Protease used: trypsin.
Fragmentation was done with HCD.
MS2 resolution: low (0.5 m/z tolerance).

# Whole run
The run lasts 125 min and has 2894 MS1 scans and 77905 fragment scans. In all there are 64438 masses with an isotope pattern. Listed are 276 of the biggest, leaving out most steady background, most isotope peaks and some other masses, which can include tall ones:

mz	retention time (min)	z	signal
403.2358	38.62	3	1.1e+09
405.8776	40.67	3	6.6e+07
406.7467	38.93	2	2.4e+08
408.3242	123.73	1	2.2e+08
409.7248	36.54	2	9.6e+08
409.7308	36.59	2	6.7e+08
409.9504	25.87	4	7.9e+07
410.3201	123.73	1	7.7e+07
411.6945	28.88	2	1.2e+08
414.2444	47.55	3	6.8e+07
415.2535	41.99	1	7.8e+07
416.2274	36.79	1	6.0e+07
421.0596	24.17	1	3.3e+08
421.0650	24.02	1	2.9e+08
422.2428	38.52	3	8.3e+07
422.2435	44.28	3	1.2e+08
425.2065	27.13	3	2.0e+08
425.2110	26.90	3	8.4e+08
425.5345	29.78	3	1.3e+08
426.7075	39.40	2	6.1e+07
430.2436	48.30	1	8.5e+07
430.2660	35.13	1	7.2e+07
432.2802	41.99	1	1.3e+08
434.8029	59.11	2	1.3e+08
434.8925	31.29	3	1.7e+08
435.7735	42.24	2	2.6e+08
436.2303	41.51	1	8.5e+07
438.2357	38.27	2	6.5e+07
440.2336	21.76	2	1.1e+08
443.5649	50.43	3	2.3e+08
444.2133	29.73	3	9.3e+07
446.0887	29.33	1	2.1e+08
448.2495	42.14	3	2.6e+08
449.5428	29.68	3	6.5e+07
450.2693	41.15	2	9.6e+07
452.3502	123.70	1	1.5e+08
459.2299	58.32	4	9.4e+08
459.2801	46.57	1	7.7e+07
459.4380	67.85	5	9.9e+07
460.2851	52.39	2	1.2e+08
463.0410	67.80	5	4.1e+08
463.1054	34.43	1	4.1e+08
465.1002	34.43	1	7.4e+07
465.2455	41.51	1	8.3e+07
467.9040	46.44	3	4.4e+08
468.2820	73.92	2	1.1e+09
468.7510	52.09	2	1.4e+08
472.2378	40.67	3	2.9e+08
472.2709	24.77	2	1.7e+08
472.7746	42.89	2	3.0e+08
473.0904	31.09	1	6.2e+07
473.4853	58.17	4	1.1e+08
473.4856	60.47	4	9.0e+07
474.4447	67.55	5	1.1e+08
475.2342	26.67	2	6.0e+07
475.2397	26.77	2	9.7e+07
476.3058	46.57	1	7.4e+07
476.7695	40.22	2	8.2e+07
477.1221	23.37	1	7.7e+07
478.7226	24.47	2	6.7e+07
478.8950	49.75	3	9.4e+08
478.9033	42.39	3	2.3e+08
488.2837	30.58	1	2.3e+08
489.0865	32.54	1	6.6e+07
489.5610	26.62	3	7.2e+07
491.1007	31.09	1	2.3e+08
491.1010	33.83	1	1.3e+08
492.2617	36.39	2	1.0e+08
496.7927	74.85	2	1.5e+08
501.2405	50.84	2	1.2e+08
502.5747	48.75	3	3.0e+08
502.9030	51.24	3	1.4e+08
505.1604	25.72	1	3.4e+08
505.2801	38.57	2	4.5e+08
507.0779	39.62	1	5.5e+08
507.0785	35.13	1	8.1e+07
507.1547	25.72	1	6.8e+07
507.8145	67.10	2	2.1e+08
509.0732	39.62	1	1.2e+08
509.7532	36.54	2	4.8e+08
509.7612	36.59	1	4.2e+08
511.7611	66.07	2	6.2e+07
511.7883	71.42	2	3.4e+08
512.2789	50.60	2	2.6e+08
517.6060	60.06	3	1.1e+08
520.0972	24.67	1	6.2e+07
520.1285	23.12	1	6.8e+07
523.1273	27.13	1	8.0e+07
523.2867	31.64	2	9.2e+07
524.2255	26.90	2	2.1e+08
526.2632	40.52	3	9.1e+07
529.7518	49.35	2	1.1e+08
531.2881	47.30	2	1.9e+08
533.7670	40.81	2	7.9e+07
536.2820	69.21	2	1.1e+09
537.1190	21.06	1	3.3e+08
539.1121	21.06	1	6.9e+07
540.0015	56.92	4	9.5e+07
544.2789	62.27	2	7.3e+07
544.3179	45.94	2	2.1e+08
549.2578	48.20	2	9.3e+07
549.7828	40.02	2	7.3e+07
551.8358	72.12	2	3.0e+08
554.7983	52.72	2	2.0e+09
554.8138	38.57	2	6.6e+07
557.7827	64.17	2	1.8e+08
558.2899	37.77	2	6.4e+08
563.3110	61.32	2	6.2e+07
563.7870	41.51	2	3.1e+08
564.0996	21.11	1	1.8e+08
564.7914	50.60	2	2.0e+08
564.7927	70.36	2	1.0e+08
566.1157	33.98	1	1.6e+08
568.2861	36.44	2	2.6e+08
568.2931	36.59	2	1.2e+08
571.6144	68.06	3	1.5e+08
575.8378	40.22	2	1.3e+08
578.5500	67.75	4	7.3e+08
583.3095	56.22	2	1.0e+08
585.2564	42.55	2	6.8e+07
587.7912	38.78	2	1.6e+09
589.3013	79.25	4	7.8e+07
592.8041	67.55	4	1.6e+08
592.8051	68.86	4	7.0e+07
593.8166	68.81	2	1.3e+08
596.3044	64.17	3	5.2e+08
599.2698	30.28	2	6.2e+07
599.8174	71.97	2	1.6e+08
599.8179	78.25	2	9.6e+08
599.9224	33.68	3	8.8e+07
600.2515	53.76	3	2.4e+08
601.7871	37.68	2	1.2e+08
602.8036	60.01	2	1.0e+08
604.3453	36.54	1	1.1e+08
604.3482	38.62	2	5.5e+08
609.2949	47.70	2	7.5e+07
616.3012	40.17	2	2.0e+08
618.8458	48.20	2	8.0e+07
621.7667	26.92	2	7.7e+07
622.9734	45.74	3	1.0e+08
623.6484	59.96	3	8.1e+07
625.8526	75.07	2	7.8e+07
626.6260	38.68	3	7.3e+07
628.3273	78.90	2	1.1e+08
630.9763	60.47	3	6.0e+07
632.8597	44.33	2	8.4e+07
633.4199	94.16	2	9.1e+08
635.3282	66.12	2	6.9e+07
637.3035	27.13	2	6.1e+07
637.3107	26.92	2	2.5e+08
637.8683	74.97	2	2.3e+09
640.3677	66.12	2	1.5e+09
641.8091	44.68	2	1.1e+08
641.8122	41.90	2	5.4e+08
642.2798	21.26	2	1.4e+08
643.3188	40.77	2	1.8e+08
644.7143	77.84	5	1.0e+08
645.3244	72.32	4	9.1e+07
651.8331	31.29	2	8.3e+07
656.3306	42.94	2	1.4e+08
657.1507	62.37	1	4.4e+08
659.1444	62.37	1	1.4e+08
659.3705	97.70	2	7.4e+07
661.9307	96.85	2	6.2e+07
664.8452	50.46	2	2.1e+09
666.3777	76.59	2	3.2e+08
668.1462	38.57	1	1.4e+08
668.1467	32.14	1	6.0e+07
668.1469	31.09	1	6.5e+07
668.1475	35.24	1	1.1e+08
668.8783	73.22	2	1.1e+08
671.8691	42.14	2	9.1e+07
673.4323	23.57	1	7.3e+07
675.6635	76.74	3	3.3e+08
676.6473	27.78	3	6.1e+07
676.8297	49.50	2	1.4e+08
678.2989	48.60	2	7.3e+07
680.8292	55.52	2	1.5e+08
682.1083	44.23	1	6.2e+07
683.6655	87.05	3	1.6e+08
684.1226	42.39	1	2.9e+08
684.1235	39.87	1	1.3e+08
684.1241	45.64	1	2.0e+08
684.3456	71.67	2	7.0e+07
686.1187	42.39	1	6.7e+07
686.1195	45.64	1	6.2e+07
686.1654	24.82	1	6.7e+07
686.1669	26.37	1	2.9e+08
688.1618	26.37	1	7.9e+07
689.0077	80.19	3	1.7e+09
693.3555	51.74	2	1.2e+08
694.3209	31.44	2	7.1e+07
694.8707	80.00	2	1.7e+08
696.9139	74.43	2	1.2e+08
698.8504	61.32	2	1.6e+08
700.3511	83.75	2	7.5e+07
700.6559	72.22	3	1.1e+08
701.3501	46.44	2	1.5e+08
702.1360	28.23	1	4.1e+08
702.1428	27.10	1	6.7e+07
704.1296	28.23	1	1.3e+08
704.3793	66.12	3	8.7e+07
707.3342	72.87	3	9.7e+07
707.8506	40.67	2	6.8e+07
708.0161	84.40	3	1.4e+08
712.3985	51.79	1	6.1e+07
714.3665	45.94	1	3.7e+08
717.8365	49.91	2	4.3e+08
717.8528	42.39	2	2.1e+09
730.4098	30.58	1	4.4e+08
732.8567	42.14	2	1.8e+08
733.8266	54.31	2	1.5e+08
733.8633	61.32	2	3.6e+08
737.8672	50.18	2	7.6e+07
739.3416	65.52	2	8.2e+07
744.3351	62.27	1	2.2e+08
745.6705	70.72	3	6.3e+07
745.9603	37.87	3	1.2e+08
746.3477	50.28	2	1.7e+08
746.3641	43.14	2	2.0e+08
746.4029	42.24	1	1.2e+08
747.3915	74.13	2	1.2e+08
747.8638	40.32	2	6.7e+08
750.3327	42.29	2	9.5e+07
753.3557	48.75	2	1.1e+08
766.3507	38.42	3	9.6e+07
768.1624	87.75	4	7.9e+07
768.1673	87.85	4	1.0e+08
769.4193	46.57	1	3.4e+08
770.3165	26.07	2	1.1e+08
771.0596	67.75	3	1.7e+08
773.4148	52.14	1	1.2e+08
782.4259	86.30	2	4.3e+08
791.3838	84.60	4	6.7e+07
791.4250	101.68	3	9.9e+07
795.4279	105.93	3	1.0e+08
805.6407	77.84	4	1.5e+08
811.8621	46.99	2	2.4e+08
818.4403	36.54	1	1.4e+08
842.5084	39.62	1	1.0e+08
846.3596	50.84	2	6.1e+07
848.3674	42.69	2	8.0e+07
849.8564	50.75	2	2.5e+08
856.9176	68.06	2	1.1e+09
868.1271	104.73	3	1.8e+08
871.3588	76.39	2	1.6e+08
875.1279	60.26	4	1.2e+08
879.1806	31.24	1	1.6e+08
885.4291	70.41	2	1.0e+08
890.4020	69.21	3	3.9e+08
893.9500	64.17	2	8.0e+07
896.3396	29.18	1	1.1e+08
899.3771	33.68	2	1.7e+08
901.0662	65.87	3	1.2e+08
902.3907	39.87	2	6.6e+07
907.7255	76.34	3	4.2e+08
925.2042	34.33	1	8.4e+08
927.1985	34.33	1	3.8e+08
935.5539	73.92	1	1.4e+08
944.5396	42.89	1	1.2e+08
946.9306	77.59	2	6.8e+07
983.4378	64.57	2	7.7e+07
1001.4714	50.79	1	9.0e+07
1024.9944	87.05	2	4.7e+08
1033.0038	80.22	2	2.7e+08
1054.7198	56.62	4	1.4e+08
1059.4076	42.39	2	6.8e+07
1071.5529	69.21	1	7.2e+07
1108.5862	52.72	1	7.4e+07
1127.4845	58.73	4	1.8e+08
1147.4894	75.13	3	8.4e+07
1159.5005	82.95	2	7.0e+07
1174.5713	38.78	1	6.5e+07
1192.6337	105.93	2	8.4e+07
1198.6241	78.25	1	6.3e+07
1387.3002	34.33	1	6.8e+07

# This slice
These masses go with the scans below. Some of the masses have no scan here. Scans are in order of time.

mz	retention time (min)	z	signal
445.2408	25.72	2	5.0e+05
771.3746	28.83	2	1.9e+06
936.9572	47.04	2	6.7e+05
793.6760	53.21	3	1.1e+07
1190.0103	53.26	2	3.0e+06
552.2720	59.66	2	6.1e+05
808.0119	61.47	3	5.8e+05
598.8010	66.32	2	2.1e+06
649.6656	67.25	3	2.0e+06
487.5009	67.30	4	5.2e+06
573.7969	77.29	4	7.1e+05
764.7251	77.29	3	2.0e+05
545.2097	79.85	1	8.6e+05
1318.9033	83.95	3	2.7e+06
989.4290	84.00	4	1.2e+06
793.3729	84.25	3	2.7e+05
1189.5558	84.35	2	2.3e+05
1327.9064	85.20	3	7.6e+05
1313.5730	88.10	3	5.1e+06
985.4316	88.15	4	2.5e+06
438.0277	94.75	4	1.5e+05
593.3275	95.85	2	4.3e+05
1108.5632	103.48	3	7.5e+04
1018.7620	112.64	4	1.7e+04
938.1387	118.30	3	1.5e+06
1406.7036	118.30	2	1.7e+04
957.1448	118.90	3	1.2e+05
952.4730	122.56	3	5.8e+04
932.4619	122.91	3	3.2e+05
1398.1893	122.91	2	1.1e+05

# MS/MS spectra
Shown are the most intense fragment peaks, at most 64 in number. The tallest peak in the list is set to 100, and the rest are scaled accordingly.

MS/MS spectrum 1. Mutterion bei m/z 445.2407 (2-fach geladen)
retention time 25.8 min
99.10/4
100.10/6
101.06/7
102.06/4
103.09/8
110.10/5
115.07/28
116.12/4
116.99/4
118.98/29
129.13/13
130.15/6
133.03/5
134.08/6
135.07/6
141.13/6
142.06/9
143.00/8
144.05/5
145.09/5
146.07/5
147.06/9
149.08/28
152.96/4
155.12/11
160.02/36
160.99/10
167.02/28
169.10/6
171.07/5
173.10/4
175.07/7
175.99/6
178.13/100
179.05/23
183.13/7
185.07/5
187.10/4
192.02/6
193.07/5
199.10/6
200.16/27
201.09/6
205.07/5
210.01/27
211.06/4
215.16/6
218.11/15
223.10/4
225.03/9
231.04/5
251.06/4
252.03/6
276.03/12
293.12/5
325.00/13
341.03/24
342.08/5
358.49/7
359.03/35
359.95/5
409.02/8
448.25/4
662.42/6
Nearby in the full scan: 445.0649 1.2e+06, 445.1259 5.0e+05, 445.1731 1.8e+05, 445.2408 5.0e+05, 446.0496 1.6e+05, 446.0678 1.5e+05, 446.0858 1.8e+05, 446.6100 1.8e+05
Best candidate: QATSNGIAK (confidence 50%)
Peak identities:
mz,ion
147.06,y1
218.11,y2
129.13,y1-18
183.13,b2-17
101.06,a1
200.16,b2 or y2-18

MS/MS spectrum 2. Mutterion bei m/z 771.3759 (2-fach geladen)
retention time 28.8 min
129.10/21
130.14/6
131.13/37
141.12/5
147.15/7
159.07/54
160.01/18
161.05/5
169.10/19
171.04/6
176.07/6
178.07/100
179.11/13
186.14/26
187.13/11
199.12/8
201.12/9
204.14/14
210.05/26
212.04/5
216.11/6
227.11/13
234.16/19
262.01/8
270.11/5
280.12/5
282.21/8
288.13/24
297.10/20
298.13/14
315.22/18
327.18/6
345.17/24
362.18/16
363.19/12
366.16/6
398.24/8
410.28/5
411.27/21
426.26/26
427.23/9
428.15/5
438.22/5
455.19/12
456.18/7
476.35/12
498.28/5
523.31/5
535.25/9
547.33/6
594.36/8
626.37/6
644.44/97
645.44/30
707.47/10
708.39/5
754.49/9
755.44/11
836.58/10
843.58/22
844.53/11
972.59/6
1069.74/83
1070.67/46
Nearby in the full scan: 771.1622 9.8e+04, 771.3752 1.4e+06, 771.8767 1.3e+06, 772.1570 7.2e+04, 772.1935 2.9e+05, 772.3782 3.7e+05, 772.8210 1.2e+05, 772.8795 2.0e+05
Best candidate: SAEGQPEAQPALESK (confidence 99%)
Peak identities:
mz,ion
147.15,y1
234.16,y2
363.19,y3
476.35,y4
547.33,y5
644.44,y6
843.58,y8
972.59,y9
1069.74,y10
535.25,y10(2+)
159.07,b2
288.13,b3
345.17,b4
129.10,y1-18
216.11,y2-18
626.37,y6-18
754.49,y7-18
755.44,y7-17
141.12,b2-18
270.11,b3-18
327.18,b4-18
455.19,b5-18
131.13,a2
645.44,y6 13C
844.53,y8 13C
1070.67,y10 13C

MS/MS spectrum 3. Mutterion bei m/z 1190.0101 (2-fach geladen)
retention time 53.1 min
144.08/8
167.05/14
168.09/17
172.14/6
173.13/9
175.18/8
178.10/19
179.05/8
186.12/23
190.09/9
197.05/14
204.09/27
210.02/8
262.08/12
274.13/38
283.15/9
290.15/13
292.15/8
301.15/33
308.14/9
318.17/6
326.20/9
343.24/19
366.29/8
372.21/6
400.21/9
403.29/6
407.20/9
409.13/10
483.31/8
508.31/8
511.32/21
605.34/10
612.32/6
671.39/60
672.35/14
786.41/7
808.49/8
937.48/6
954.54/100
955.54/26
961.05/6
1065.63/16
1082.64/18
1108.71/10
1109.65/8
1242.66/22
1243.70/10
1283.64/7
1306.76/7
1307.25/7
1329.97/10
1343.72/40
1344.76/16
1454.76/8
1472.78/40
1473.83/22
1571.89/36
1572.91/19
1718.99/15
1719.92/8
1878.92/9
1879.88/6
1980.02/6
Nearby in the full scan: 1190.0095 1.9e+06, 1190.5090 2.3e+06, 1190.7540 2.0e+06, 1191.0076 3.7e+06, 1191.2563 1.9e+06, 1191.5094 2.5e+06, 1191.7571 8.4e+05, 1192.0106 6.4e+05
Best candidate: DGQVTC(+57.02)FVETC(+57.02)QPADC(+57.02)PAPAR (confidence 99%)
Peak identities:
mz,ion
175.18,y1
343.24,y3
511.32,y5
671.39,y6
786.41,y7
954.54,y9
1082.64,y10
1242.66,y11
1343.72,y12
1472.78,y13
1571.89,y14
1718.99,y15
1878.92,y16
1980.02,y17
173.13,b2
301.15,b3
400.21,b4
808.49,b7
326.20,y3-17
937.48,y9-17
1065.63,y10-17
1454.76,y13-18
283.15,b3-18
483.31,b5-18
372.21,a4
672.35,y6 13C
955.54,y9 13C
1243.70,y11 13C
1344.76,y12 13C
1473.83,y13 13C
1572.91,y14 13C
1719.92,y15 13C
1879.88,y16 13C

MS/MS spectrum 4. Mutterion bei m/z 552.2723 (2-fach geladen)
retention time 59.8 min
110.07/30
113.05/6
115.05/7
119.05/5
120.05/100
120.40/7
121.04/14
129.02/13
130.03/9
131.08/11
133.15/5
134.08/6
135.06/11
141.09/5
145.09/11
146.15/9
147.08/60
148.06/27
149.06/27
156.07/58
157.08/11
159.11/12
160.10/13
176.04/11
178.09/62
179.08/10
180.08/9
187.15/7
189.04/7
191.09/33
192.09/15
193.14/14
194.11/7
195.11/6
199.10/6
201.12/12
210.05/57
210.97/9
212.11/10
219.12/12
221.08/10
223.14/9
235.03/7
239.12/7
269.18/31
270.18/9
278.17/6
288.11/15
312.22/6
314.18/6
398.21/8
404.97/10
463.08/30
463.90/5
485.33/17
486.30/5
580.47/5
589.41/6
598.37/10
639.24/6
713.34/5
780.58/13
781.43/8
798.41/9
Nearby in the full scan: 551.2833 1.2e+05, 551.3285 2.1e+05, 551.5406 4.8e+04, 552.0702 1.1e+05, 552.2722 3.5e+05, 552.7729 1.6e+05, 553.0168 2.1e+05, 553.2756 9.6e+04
Best candidate: GTFAELSELH (confidence 99%)
Peak identities:
mz,ion
156.07,y1
269.18,y2
398.21,y3
485.33,y4
598.37,y5
798.41,y7
159.11,b2
580.47,y5-18
141.09,b2-18
288.11,b3-18
131.08,a2
278.17,a3
110.07,H immonium
120.05,F immonium
486.30,y4 13C

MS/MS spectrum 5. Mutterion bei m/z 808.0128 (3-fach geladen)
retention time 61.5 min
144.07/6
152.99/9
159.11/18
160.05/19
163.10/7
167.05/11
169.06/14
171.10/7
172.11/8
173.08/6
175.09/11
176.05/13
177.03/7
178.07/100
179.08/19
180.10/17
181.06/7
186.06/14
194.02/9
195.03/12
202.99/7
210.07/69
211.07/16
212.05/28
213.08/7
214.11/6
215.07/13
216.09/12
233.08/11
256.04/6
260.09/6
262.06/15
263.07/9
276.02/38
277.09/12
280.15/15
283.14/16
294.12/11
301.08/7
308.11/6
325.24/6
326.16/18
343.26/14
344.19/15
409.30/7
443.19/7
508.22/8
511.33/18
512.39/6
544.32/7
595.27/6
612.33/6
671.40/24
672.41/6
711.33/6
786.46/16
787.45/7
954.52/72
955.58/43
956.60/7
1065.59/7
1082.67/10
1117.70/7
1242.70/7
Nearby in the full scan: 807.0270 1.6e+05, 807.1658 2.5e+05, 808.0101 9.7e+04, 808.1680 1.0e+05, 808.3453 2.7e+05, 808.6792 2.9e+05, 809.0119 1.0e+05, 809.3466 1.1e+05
Against scan 3, the neutral mass is about 43.01 Da heavier. The peaks in common include that scan's y1, y3, y5, y6, y7, y9, y10 and y11. Shifted by that mass: scan 3's b3 to 344.19, b4 to 443.19.
Best candidate: (+43.01)-DGQVTC(+57.02)FVETC(+57.02)QPADC(+57.02)PAPAR (confidence 80%)
Peak identities:
mz,ion
175.09,y1
343.26,y3
511.33,y5
671.40,y6
786.46,y7
954.52,y9
1082.67,y10
1242.70,y11
159.11,b1
344.19,b3
443.19,b4
544.32,b5
325.24,y3-18
1065.59,y10-17
326.16,b3-18 or y3-17
512.39,y5 13C
787.45,y7 13C
955.58,y9 13C

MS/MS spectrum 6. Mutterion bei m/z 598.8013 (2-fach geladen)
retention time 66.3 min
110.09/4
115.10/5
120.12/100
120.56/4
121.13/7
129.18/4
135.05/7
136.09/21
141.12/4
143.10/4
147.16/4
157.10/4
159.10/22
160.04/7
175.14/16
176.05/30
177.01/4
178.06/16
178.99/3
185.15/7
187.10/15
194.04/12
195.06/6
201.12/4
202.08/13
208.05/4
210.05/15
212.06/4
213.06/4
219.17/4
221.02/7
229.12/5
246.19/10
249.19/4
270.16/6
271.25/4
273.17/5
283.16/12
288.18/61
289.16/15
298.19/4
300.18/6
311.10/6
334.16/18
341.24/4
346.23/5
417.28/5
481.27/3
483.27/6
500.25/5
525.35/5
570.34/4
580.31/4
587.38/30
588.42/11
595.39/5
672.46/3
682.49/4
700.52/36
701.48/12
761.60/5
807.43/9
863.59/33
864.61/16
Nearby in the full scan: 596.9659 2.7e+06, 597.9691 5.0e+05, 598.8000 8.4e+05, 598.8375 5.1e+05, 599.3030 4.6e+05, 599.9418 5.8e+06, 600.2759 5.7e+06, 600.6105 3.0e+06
Best candidate: DAFYLSPDIR (confidence 99%)
Peak identities:
mz,ion
175.14,y1
288.18,y2
500.25,y4
587.38,y5
700.52,y6
863.59,y7
187.10,b2
334.16,b3
157.10,y1-18
483.27,y4-17
570.34,y5-17
682.49,y6-18
159.10,a2
120.12,F immonium
136.09,Y immonium
588.42,y5 13C
701.48,y6 13C
864.61,y7 13C

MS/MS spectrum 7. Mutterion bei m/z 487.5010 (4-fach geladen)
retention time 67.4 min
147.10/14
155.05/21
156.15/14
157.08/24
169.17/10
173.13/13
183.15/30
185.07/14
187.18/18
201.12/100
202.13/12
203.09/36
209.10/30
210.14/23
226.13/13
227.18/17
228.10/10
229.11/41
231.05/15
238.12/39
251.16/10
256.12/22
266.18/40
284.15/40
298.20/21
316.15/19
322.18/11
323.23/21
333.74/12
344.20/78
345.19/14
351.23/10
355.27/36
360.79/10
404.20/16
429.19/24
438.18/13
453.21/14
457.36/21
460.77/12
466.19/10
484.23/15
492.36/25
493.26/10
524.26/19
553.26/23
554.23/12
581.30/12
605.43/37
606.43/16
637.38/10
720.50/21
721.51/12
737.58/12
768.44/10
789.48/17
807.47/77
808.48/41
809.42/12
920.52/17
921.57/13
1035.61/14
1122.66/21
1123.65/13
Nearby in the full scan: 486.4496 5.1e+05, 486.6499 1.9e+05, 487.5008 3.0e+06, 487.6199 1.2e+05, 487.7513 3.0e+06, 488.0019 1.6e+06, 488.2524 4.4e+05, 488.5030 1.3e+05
Best candidate: LDDLPGTLSDLSDLHAHK (confidence 99%)
Peak identities:
mz,ion
147.10,y1
284.15,y2
355.27,y3
492.36,y4
605.43,y5
720.50,y6
360.79,y6(2+)
807.47,y7
920.52,y8
460.77,y8(2+)
1035.61,y9
1122.66,y10
229.11,b2
344.20,b3
266.18,y2-18
789.48,y7-18
201.12,a2
316.15,a3
493.26,y4 13C
606.43,y5 13C
721.51,y6 13C
808.48,y7 13C
921.57,y8 13C
1123.65,y10 13C

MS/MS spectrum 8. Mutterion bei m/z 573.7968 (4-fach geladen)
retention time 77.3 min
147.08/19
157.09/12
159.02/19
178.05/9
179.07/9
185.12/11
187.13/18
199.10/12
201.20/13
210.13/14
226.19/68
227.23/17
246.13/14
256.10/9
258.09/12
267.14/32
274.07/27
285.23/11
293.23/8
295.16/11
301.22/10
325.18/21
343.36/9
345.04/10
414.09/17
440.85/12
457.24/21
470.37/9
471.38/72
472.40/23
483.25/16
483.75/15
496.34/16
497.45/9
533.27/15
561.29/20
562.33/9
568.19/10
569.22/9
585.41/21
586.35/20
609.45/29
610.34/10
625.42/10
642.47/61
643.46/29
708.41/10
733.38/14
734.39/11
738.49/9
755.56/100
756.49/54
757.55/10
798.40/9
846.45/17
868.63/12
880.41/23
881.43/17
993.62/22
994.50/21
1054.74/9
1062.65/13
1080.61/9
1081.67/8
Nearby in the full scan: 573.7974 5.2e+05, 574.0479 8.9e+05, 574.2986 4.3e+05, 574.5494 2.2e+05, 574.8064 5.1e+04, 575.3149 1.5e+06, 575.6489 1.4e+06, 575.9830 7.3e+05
Best candidate: FFEHFGDLSSADAILGNPKVK (confidence 99%)
Peak identities:
mz,ion
147.08,y1
246.13,y2
471.38,y4
585.41,y5
293.23,y5(2+)
642.47,y6
755.56,y7
868.63,y8
470.37,y9(2+)
1054.74,y10
295.16,b2
561.29,b4
708.41,b5
880.41,b7
440.85,b7(2+)
993.62,b8
1080.61,b9
625.42,y6-17
738.49,y7-17
267.14,a2
533.27,a4
472.40,y4 13C
562.33,b4 13C
643.46,y6 13C
756.49,y7 13C

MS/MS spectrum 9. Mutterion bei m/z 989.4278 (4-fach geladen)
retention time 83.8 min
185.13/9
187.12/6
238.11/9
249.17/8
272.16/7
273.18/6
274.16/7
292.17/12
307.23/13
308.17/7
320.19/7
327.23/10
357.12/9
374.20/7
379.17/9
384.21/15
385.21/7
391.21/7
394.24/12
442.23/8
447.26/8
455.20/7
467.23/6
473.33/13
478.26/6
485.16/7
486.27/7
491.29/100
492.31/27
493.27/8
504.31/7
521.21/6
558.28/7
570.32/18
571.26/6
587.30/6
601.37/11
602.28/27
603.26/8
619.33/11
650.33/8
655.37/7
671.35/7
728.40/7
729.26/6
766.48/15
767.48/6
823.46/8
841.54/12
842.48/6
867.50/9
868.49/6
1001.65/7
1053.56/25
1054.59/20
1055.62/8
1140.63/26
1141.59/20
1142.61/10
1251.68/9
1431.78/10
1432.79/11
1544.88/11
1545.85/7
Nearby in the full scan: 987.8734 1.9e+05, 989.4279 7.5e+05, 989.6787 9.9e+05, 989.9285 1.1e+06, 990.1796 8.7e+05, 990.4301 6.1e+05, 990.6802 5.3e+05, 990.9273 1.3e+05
Best candidate: ADPSAQTGIC(+57.02)M(+15.99)AVEGDNC(+57.02)VFDGVIYQSGETFQPSC(+57.02)K (confidence 90%)
Peak identities:
mz,ion
307.23,y2
394.24,y3
491.29,y4
619.33,y5
766.48,y6
867.50,y7
1053.56,y9
1140.63,y10
1431.78,y12
187.12,b2
442.23,b5
570.32,b6
671.35,b7
728.40,b8
841.54,b9
1001.65,b10
473.33,y4-18
601.37,y5-18
602.28,y5-17
1251.68,y11-17
823.46,b9-18
1544.88,y13 or b29(2+)
492.31,y4 13C
571.26,b6 13C
603.26,y5-17 13C
767.48,y6 13C
842.48,b9 13C
868.49,y7 13C
1054.59,y9 13C
1141.59,y10 13C
1432.79,y12 13C

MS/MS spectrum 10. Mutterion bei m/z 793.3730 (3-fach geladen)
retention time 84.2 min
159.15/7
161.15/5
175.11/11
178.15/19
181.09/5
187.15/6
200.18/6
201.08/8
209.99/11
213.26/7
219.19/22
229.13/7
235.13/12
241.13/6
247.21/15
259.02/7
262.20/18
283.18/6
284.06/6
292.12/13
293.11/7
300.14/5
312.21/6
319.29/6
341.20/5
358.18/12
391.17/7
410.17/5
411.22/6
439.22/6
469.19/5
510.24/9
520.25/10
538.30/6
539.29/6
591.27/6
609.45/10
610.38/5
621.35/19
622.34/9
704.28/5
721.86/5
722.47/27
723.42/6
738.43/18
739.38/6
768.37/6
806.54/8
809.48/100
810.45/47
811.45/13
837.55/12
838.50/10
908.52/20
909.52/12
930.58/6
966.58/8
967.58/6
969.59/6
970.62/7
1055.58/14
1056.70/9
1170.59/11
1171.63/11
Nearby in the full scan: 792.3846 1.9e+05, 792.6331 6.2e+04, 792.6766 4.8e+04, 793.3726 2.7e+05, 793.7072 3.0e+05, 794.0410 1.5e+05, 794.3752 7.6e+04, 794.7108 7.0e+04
Best candidate: VFYQAEVEELDFVSTTEESR (confidence 99%)
Peak identities:
mz,ion
175.11,y1
262.20,y2
391.17,y3
520.25,y4
621.35,y5
722.47,y6
809.48,y7
908.52,y8
1055.58,y9
1170.59,y10
247.21,b2
410.17,b3
538.30,b4
609.45,b5
738.43,b6
837.55,b7
966.58,b8
229.13,b2-18
219.19,a2
610.38,b5 13C
622.34,y5 13C
723.42,y6 13C
739.38,b6 13C
810.45,y7 13C
909.52,y8 13C
967.58,b8 13C
1056.70,y9 13C

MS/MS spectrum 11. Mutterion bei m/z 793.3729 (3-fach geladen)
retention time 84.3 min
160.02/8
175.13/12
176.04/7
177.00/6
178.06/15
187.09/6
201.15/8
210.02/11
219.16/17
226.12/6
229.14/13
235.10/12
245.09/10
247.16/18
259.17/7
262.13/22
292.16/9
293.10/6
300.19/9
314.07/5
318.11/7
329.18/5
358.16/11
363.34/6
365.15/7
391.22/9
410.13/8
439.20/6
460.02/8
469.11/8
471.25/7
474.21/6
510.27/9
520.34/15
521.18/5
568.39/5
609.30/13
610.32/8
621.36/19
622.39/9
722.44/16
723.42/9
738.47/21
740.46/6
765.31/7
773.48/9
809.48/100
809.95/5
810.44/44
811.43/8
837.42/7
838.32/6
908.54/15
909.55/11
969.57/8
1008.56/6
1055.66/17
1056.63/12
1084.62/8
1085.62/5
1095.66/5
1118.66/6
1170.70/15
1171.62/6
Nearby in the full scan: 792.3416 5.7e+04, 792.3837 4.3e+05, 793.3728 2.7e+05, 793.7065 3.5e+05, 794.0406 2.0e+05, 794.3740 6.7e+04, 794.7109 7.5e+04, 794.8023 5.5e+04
The same precursor as scan 10 and at about the same time. The peaks in common include scan 10's y3, y4, y5, y6, y7, y8, y9 and y10.
Best candidate: VFYQAEVEELDFVSTTEESR (confidence 99%)
Peak identities:
mz,ion
175.13,y1
262.13,y2
391.22,y3
520.34,y4
621.36,y5
722.44,y6
809.48,y7
908.54,y8
1055.66,y9
1170.70,y10
247.16,b2
410.13,b3
609.30,b5
738.47,b6
837.42,b7
1095.66,b9
229.14,b2-18
219.16,a2
510.27,a4
521.18,y4 13C
622.39,y5 13C
723.42,y6 13C
1056.63,y9 13C
1171.62,y10 13C

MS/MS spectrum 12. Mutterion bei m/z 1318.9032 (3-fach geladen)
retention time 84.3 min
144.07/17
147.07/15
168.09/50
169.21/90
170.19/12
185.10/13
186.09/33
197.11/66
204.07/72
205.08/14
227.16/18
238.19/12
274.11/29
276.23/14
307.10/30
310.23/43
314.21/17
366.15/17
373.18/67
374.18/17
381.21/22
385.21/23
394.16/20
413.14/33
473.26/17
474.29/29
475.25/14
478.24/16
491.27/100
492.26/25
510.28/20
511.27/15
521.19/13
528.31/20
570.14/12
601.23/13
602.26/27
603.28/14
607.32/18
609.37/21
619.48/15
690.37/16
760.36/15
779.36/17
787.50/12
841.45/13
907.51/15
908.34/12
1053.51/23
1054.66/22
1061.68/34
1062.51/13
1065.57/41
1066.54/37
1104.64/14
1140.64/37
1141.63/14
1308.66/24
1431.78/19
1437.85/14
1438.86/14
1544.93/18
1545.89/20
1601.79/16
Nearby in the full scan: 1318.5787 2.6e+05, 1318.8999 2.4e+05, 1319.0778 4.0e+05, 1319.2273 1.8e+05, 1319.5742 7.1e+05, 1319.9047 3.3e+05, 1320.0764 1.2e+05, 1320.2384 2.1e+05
Same neutral mass as scan 9, in a different charge state and at about the same time. The peaks in common include scan 9's b9, y2, y3, y4, y5, y9, y10 and y12.
Best candidate: ADPSAQTGIC(+57.02)M(+15.99)AVEGDNC(+57.02)VFDGVIYQSGETFQPSC(+57.02)K (confidence 90%)
Peak identities:
mz,ion
147.07,y1
307.10,y2
394.16,y3
491.27,y4
619.48,y5
310.23,y5(2+)
1053.51,y9
1140.64,y10
1431.78,y12
186.09,b4(2+)
570.14,b6
841.45,b9
473.26,y4-18
474.29,y4-17
601.23,y5-18
602.26,y5-17
169.21,b2-18
1601.79,b16-18
1061.68,b20-18(2+)
1544.93,b29(2+) or y13
492.26,y4 13C
603.28,y5-17 13C
1141.63,y10 13C

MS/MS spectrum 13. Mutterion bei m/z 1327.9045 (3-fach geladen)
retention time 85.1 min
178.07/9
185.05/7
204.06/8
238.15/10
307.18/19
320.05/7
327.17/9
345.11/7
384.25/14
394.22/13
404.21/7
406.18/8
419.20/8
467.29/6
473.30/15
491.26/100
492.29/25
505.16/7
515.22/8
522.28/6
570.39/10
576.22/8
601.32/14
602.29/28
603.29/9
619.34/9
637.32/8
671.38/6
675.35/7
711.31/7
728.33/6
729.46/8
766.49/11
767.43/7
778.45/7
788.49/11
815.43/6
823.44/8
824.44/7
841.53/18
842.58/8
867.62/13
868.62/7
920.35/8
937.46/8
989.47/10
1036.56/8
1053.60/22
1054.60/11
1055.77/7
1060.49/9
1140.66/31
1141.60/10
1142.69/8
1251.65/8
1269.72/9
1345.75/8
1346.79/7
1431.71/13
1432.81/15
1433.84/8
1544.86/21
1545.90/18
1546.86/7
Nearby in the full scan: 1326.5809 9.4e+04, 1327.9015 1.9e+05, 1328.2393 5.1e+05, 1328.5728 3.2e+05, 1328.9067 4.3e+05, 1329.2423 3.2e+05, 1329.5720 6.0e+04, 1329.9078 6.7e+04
Best candidate: not identified

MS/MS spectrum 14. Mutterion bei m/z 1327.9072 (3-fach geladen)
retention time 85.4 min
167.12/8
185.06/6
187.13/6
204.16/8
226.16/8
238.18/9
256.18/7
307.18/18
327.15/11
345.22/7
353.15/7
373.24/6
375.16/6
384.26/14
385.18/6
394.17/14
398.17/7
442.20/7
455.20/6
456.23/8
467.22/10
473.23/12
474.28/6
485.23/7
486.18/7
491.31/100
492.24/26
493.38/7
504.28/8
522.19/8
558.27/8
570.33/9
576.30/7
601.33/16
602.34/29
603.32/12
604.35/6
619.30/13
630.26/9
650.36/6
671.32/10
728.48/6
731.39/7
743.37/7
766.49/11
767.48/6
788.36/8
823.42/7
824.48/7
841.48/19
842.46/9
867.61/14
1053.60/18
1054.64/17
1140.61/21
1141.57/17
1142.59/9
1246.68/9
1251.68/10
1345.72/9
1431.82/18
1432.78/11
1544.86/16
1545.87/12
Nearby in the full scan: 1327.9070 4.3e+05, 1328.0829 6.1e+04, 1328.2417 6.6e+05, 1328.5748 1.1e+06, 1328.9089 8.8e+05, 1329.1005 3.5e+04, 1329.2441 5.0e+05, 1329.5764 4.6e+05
Best candidate: unknown

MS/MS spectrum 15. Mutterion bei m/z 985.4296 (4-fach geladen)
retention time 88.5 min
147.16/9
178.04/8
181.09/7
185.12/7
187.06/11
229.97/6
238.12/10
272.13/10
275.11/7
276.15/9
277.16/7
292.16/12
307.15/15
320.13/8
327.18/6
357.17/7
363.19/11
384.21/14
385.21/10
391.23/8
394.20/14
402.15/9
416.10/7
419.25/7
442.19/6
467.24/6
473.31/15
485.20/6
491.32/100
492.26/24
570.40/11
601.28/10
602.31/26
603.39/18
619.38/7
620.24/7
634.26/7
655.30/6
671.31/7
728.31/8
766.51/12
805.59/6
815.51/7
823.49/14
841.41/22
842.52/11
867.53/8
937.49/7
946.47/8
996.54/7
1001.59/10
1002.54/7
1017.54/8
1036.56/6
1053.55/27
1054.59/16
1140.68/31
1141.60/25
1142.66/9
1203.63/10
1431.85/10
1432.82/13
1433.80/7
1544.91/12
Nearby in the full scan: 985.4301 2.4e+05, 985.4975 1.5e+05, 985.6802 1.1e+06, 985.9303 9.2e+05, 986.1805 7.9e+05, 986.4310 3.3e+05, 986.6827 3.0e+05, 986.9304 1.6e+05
Relative to scan 9, the neutral mass is about 15.99 Da lighter. Recurring here: scan 9's y2, y3, y4, y5, y6, y7, y9 and y10.
Best candidate: ADPSAQTGIC(+57.02)MAVEGDNC(+57.02)VFDGVIYQSGETFQPSC(+57.02)K (confidence 99%)
Peak identities:
mz,ion
147.16,y1
307.15,y2
394.20,y3
491.32,y4
619.38,y5
766.51,y6
867.53,y7
996.54,y8
1053.55,y9
1140.68,y10
1544.91,y13
187.06,b2
442.19,b5
570.40,b6
671.31,b7
728.31,b8
841.41,b9
1001.59,b10
1203.63,b12
473.31,y4-18
601.28,y5-18
1036.56,y9-17
823.49,b9-18
602.31,y5-17 or b12(2+)
1431.85,y12 or b14
492.26,y4 13C
842.52,b9 13C
1002.54,b10 13C
1054.59,y9 13C
1141.60,y10 13C

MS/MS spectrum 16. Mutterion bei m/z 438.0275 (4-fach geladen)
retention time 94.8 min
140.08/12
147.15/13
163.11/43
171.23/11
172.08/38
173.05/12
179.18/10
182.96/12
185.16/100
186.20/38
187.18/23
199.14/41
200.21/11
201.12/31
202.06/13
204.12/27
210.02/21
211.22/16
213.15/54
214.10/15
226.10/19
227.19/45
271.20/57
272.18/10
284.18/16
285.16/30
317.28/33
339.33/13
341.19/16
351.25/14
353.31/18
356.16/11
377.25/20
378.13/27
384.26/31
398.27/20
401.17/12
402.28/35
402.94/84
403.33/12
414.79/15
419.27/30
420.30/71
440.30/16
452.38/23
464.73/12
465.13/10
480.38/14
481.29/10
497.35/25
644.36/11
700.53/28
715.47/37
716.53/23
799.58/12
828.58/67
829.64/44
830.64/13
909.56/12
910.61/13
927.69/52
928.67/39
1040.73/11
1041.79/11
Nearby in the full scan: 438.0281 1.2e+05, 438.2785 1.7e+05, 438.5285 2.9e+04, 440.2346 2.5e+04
Best candidate: LLGNVLVIVLARHFGK (confidence 99%)
Peak identities:
mz,ion
147.15,y1
204.12,y2
351.25,y3
644.36,y5
715.47,y6
828.58,y7
414.79,y7(2+)
927.69,y8
1040.73,y9
227.19,b2
284.18,b3
398.27,b4
497.35,b5
910.61,y8-17
480.38,b5-17
402.94,b8-18(2+)
452.38,b9-18(2+)
199.14,a2
829.64,y7 13C
928.67,y8 13C

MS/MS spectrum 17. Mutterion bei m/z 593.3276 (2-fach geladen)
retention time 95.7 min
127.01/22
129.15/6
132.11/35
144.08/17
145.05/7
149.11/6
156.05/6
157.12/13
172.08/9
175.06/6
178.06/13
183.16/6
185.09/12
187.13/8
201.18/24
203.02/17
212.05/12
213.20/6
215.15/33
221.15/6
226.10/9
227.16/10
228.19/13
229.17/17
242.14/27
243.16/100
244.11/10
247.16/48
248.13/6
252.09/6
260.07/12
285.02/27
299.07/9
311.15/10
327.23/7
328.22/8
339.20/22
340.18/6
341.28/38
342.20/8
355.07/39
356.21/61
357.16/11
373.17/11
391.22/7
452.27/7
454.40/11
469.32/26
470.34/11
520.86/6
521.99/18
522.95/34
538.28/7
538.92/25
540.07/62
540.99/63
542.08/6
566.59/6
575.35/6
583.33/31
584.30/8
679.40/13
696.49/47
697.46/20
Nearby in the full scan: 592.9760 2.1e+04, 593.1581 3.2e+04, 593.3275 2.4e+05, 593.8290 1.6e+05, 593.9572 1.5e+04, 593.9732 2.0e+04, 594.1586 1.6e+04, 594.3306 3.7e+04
Best candidate: (+57.02)-NALLNLVGSDL (confidence 80%)
Peak identities:
mz,ion
132.11,y1
247.16,y2
391.22,y4
172.08,b1
243.16,b2
356.21,b3
469.32,b4
583.33,b5
696.49,b6
229.17,y2-18
373.17,y4-18
226.10,b2-17
339.20,b3-17
452.27,b4-17
679.40,b6-17
144.08,a1
215.15,a2
328.22,a3
357.16,b3 13C
470.34,b4 13C
697.46,b6 13C

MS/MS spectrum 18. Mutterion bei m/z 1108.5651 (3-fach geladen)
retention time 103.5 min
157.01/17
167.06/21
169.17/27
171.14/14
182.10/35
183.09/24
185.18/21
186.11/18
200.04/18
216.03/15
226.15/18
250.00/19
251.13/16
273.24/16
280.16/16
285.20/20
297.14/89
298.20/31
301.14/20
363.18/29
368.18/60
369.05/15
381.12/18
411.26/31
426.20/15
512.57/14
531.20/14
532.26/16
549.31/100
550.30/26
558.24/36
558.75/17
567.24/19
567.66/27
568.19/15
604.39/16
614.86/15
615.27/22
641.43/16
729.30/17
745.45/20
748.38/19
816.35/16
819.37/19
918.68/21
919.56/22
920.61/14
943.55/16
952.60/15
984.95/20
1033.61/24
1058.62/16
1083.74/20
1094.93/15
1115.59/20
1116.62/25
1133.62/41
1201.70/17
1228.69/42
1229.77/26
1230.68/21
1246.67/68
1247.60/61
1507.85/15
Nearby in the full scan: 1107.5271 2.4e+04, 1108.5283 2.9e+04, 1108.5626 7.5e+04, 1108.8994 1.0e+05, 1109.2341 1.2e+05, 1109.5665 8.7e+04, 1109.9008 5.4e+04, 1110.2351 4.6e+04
Best candidate: HYISC(+57.02)SAVNTLPSIIFTINGINYPVPAQAY (confidence 90%)
Peak identities:
mz,ion
182.10,y1
381.12,y3
549.31,y5
745.45,y7
301.14,b2
748.38,b6
819.37,b7
1133.62,b10
567.24,b10(2+)
1246.67,b11
363.18,y3-18
532.26,y5-17
1115.59,b10-18
1116.62,b10-17
1228.69,b11-18
273.24,a2
550.30,y5 13C
1229.77,b11-18 13C
1247.60,b11 13C

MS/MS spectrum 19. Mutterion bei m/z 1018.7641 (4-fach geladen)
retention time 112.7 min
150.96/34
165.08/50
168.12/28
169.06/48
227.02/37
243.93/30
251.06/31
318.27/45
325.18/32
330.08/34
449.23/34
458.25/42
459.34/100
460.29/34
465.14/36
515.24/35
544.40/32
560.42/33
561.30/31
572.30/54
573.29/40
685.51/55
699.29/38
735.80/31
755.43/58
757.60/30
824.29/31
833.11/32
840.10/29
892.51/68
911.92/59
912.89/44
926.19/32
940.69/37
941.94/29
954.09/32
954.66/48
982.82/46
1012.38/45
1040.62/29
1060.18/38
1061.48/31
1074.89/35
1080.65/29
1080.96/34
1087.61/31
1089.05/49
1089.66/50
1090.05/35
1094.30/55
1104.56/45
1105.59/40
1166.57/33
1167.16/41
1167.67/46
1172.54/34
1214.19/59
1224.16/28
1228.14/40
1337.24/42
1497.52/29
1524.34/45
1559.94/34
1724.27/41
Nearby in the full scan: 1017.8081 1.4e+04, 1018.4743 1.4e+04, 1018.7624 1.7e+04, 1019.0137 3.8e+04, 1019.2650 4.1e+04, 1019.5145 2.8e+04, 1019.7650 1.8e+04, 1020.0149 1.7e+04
Best candidate: Q(-17.03)AFQGDSIPVFDLLILGVGPDGHTC(+57.02)SLFPDHPLLQER (confidence 35%)
Peak identities:
mz,ion
755.43,y6
892.51,y7
1104.56,y9
954.09,y16(2+)
1060.18,y18(2+)
1166.57,y21(2+)
330.08,b3
458.25,b4
515.24,b5
1497.52,b14-17
1105.59,y9 13C

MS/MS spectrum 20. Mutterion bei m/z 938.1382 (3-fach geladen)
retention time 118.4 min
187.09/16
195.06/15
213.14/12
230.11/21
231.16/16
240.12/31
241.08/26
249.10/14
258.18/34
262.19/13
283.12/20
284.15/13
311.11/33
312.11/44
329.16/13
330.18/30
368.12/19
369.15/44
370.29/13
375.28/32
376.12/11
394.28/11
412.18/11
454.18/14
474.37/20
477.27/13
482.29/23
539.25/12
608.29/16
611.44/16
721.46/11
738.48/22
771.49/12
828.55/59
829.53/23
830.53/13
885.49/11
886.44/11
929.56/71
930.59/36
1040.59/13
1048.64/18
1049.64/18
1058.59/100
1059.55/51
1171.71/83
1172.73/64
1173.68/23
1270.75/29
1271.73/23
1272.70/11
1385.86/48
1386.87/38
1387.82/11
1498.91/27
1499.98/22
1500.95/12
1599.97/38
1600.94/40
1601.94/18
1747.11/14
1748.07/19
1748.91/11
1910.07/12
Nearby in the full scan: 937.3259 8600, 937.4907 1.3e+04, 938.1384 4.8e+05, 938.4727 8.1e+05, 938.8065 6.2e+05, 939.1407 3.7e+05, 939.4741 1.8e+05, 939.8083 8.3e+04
Best candidate: QEAGLGSLFYFTLDVLETGC(+57.02)HVLSR (confidence 99%)
Peak identities:
mz,ion
262.19,y2
375.28,y3
474.37,y4
611.44,y5
771.49,y6
828.55,y7
929.56,y8
1058.59,y9
1171.71,y10
1270.75,y11
1385.86,y12
1498.91,y13
1599.97,y14
1747.11,y15
1910.07,y16
258.18,b2
329.16,b3
1040.59,y9-18
240.12,b2-18
369.15,b4-17
482.29,b5-17
738.48,b8-18
885.49,b9-18
1048.64,b10-18
370.29,b4-17 13C
376.12,y3 13C
829.53,y7 13C
930.59,y8 13C
1059.55,y9 13C
1172.73,y10 13C
1271.73,y11 13C
1386.87,y12 13C
1499.98,y13 13C
1600.94,y14 13C

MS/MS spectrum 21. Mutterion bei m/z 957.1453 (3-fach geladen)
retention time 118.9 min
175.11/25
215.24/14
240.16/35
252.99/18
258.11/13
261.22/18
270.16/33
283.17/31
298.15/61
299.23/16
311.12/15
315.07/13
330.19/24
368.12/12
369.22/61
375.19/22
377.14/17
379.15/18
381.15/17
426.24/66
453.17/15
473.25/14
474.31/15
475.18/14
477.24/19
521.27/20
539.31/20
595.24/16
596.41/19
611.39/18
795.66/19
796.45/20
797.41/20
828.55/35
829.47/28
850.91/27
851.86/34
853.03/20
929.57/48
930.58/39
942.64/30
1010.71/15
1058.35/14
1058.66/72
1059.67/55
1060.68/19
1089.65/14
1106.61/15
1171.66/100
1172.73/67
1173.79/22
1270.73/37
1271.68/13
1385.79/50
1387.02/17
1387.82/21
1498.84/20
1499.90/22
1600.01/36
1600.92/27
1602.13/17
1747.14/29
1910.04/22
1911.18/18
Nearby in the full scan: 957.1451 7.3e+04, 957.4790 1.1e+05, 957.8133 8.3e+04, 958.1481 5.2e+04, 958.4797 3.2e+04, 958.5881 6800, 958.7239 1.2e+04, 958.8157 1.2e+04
Compared with scan 20, the neutral mass is about 57.02 Da heavier. Shared peaks include scan 20's y8, y9, y10, y12, y13, y14, y15 and y16.
Best candidate: QE(+57.02)AGLGSLFYFTLDVLETGC(+57.02)HVLSR (confidence 55%)
Peak identities:
mz,ion
175.11,y1
474.31,y4
611.39,y5
828.55,y7
929.57,y8
1058.66,y9
1171.66,y10
1385.79,y12
1498.84,y13
1600.01,y14
1747.14,y15
1910.04,y16
369.22,b3-17
426.24,b4-17
539.31,b5-17
596.41,b6-17
796.45,b8-17
942.64,b9-18
1106.61,b10-17
1270.73,y11 or b11
1059.67,y9 13C
1172.73,y10 13C
1499.90,y13 13C
1600.92,y14 13C
1911.18,y16 13C

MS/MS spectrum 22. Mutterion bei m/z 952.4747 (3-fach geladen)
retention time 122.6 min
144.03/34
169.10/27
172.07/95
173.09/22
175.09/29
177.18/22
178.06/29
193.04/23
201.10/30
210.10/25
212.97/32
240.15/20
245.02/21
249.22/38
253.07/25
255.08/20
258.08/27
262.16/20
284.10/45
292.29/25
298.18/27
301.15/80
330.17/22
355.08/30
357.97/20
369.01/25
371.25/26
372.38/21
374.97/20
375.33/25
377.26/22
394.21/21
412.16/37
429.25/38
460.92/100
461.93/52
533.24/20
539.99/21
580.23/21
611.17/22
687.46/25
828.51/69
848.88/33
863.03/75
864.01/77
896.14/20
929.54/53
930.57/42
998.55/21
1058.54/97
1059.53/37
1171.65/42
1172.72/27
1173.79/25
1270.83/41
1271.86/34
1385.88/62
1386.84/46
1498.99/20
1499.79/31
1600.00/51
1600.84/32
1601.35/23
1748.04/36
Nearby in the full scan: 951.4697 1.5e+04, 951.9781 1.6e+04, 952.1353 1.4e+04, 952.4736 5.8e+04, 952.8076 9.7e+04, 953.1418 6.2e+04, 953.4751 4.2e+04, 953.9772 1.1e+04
Against scan 20, the neutral mass is about 43.01 Da heavier. Shared peaks include scan 20's y3, y7, y8, y9, y10, y11, y12 and y14. Moved by the same mass: that scan's b2 to 301.15.
Best candidate: (+43.01)-QEAGLGSLFYFTLDVLETGC(+57.02)HVLSR (confidence 90%)
Peak identities:
mz,ion
175.09,y1
262.16,y2
375.33,y3
828.51,y7
929.54,y8
1058.54,y9
1171.65,y10
1270.83,y11
1385.88,y12
1600.00,y14
172.07,b1
301.15,b2
429.25,b4
144.03,a1
1059.53,y9 13C
1172.72,y10 13C
1271.86,y11 13C
1386.84,y12 13C
1600.84,y14 13C

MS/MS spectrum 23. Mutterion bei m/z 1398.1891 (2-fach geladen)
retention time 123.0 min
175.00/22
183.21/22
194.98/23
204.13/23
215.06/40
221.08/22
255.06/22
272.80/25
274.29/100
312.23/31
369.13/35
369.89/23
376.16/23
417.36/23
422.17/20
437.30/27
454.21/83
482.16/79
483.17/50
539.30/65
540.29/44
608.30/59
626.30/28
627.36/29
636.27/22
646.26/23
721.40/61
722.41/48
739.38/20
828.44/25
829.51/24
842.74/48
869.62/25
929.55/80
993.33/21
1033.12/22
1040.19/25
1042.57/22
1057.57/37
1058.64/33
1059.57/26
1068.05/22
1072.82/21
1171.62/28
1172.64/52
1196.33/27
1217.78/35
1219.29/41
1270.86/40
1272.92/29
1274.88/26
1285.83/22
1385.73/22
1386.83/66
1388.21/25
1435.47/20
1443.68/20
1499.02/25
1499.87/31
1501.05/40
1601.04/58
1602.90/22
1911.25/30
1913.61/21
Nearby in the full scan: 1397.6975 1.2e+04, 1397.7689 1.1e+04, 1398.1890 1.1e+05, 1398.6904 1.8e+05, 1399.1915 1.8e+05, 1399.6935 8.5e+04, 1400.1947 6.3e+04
Compared with scan 20, the neutral mass is about 17.03 Da lighter. Shared peaks include that scan's y7, y8, y10, y11, y12 and y13. Moved by the same mass: that scan's b3 to 312.23.
Best candidate: (-17.03)-QEAGLGSLFYFTLDVLETGC(+57.02)HVLSR (confidence 99%)
Peak identities:
mz,ion
175.00,y1
828.44,y7
929.55,y8
1171.62,y10
1270.86,y11
1385.73,y12
1499.02,y13
312.23,b3
369.13,b4
482.16,b5
539.30,b6
626.30,b7
739.38,b8
608.30,b7-18
721.40,b8-18
869.62,b9-17
454.21,a5

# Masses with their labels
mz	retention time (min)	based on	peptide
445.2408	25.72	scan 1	QATSNGIAK (uncertain)
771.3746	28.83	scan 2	SAEGQPEAQPALESK
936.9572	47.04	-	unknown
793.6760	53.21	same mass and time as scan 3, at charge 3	DGQVTC(+57.02)FVETC(+57.02)QPADC(+57.02)PAPAR
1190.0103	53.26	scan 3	DGQVTC(+57.02)FVETC(+57.02)QPADC(+57.02)PAPAR
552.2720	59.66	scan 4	GTFAELSELH
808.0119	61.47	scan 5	(+43.01)-DGQVTC(+57.02)FVETC(+57.02)QPADC(+57.02)PAPAR (uncertain)
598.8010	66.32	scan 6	DAFYLSPDIR
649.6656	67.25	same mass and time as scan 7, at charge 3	LDDLPGTLSDLSDLHAHK
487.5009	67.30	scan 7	LDDLPGTLSDLSDLHAHK
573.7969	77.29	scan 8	FFEHFGDLSSADAILGNPKVK
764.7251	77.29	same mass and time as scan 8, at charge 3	FFEHFGDLSSADAILGNPKVK
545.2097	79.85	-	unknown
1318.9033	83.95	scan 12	ADPSAQTGIC(+57.02)M(+15.99)AVEGDNC(+57.02)VFDGVIYQSGETFQPSC(+57.02)K
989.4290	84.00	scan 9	ADPSAQTGIC(+57.02)M(+15.99)AVEGDNC(+57.02)VFDGVIYQSGETFQPSC(+57.02)K
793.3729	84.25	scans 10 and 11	VFYQAEVEELDFVSTTEESR
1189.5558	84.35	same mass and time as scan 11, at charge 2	VFYQAEVEELDFVSTTEESR
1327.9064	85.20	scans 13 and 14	unknown
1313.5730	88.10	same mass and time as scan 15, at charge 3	ADPSAQTGIC(+57.02)MAVEGDNC(+57.02)VFDGVIYQSGETFQPSC(+57.02)K
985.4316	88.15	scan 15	ADPSAQTGIC(+57.02)MAVEGDNC(+57.02)VFDGVIYQSGETFQPSC(+57.02)K
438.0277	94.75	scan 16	LLGNVLVIVLARHFGK
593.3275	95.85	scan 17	(+57.02)-NALLNLVGSDL (uncertain)
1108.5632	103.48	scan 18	HYISC(+57.02)SAVNTLPSIIFTINGINYPVPAQAY
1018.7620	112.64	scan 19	Q(-17.03)AFQGDSIPVFDLLILGVGPDGHTC(+57.02)SLFPDHPLLQER (only a guess)
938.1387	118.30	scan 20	QEAGLGSLFYFTLDVLETGC(+57.02)HVLSR
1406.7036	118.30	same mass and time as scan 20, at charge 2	QEAGLGSLFYFTLDVLETGC(+57.02)HVLSR
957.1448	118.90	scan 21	QE(+57.02)AGLGSLFYFTLDVLETGC(+57.02)HVLSR (uncertain)
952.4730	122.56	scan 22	(+43.01)-QEAGLGSLFYFTLDVLETGC(+57.02)HVLSR
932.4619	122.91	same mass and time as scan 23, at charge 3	(-17.03)-QEAGLGSLFYFTLDVLETGC(+57.02)HVLSR
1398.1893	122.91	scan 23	(-17.03)-QEAGLGSLFYFTLDVLETGC(+57.02)HVLSR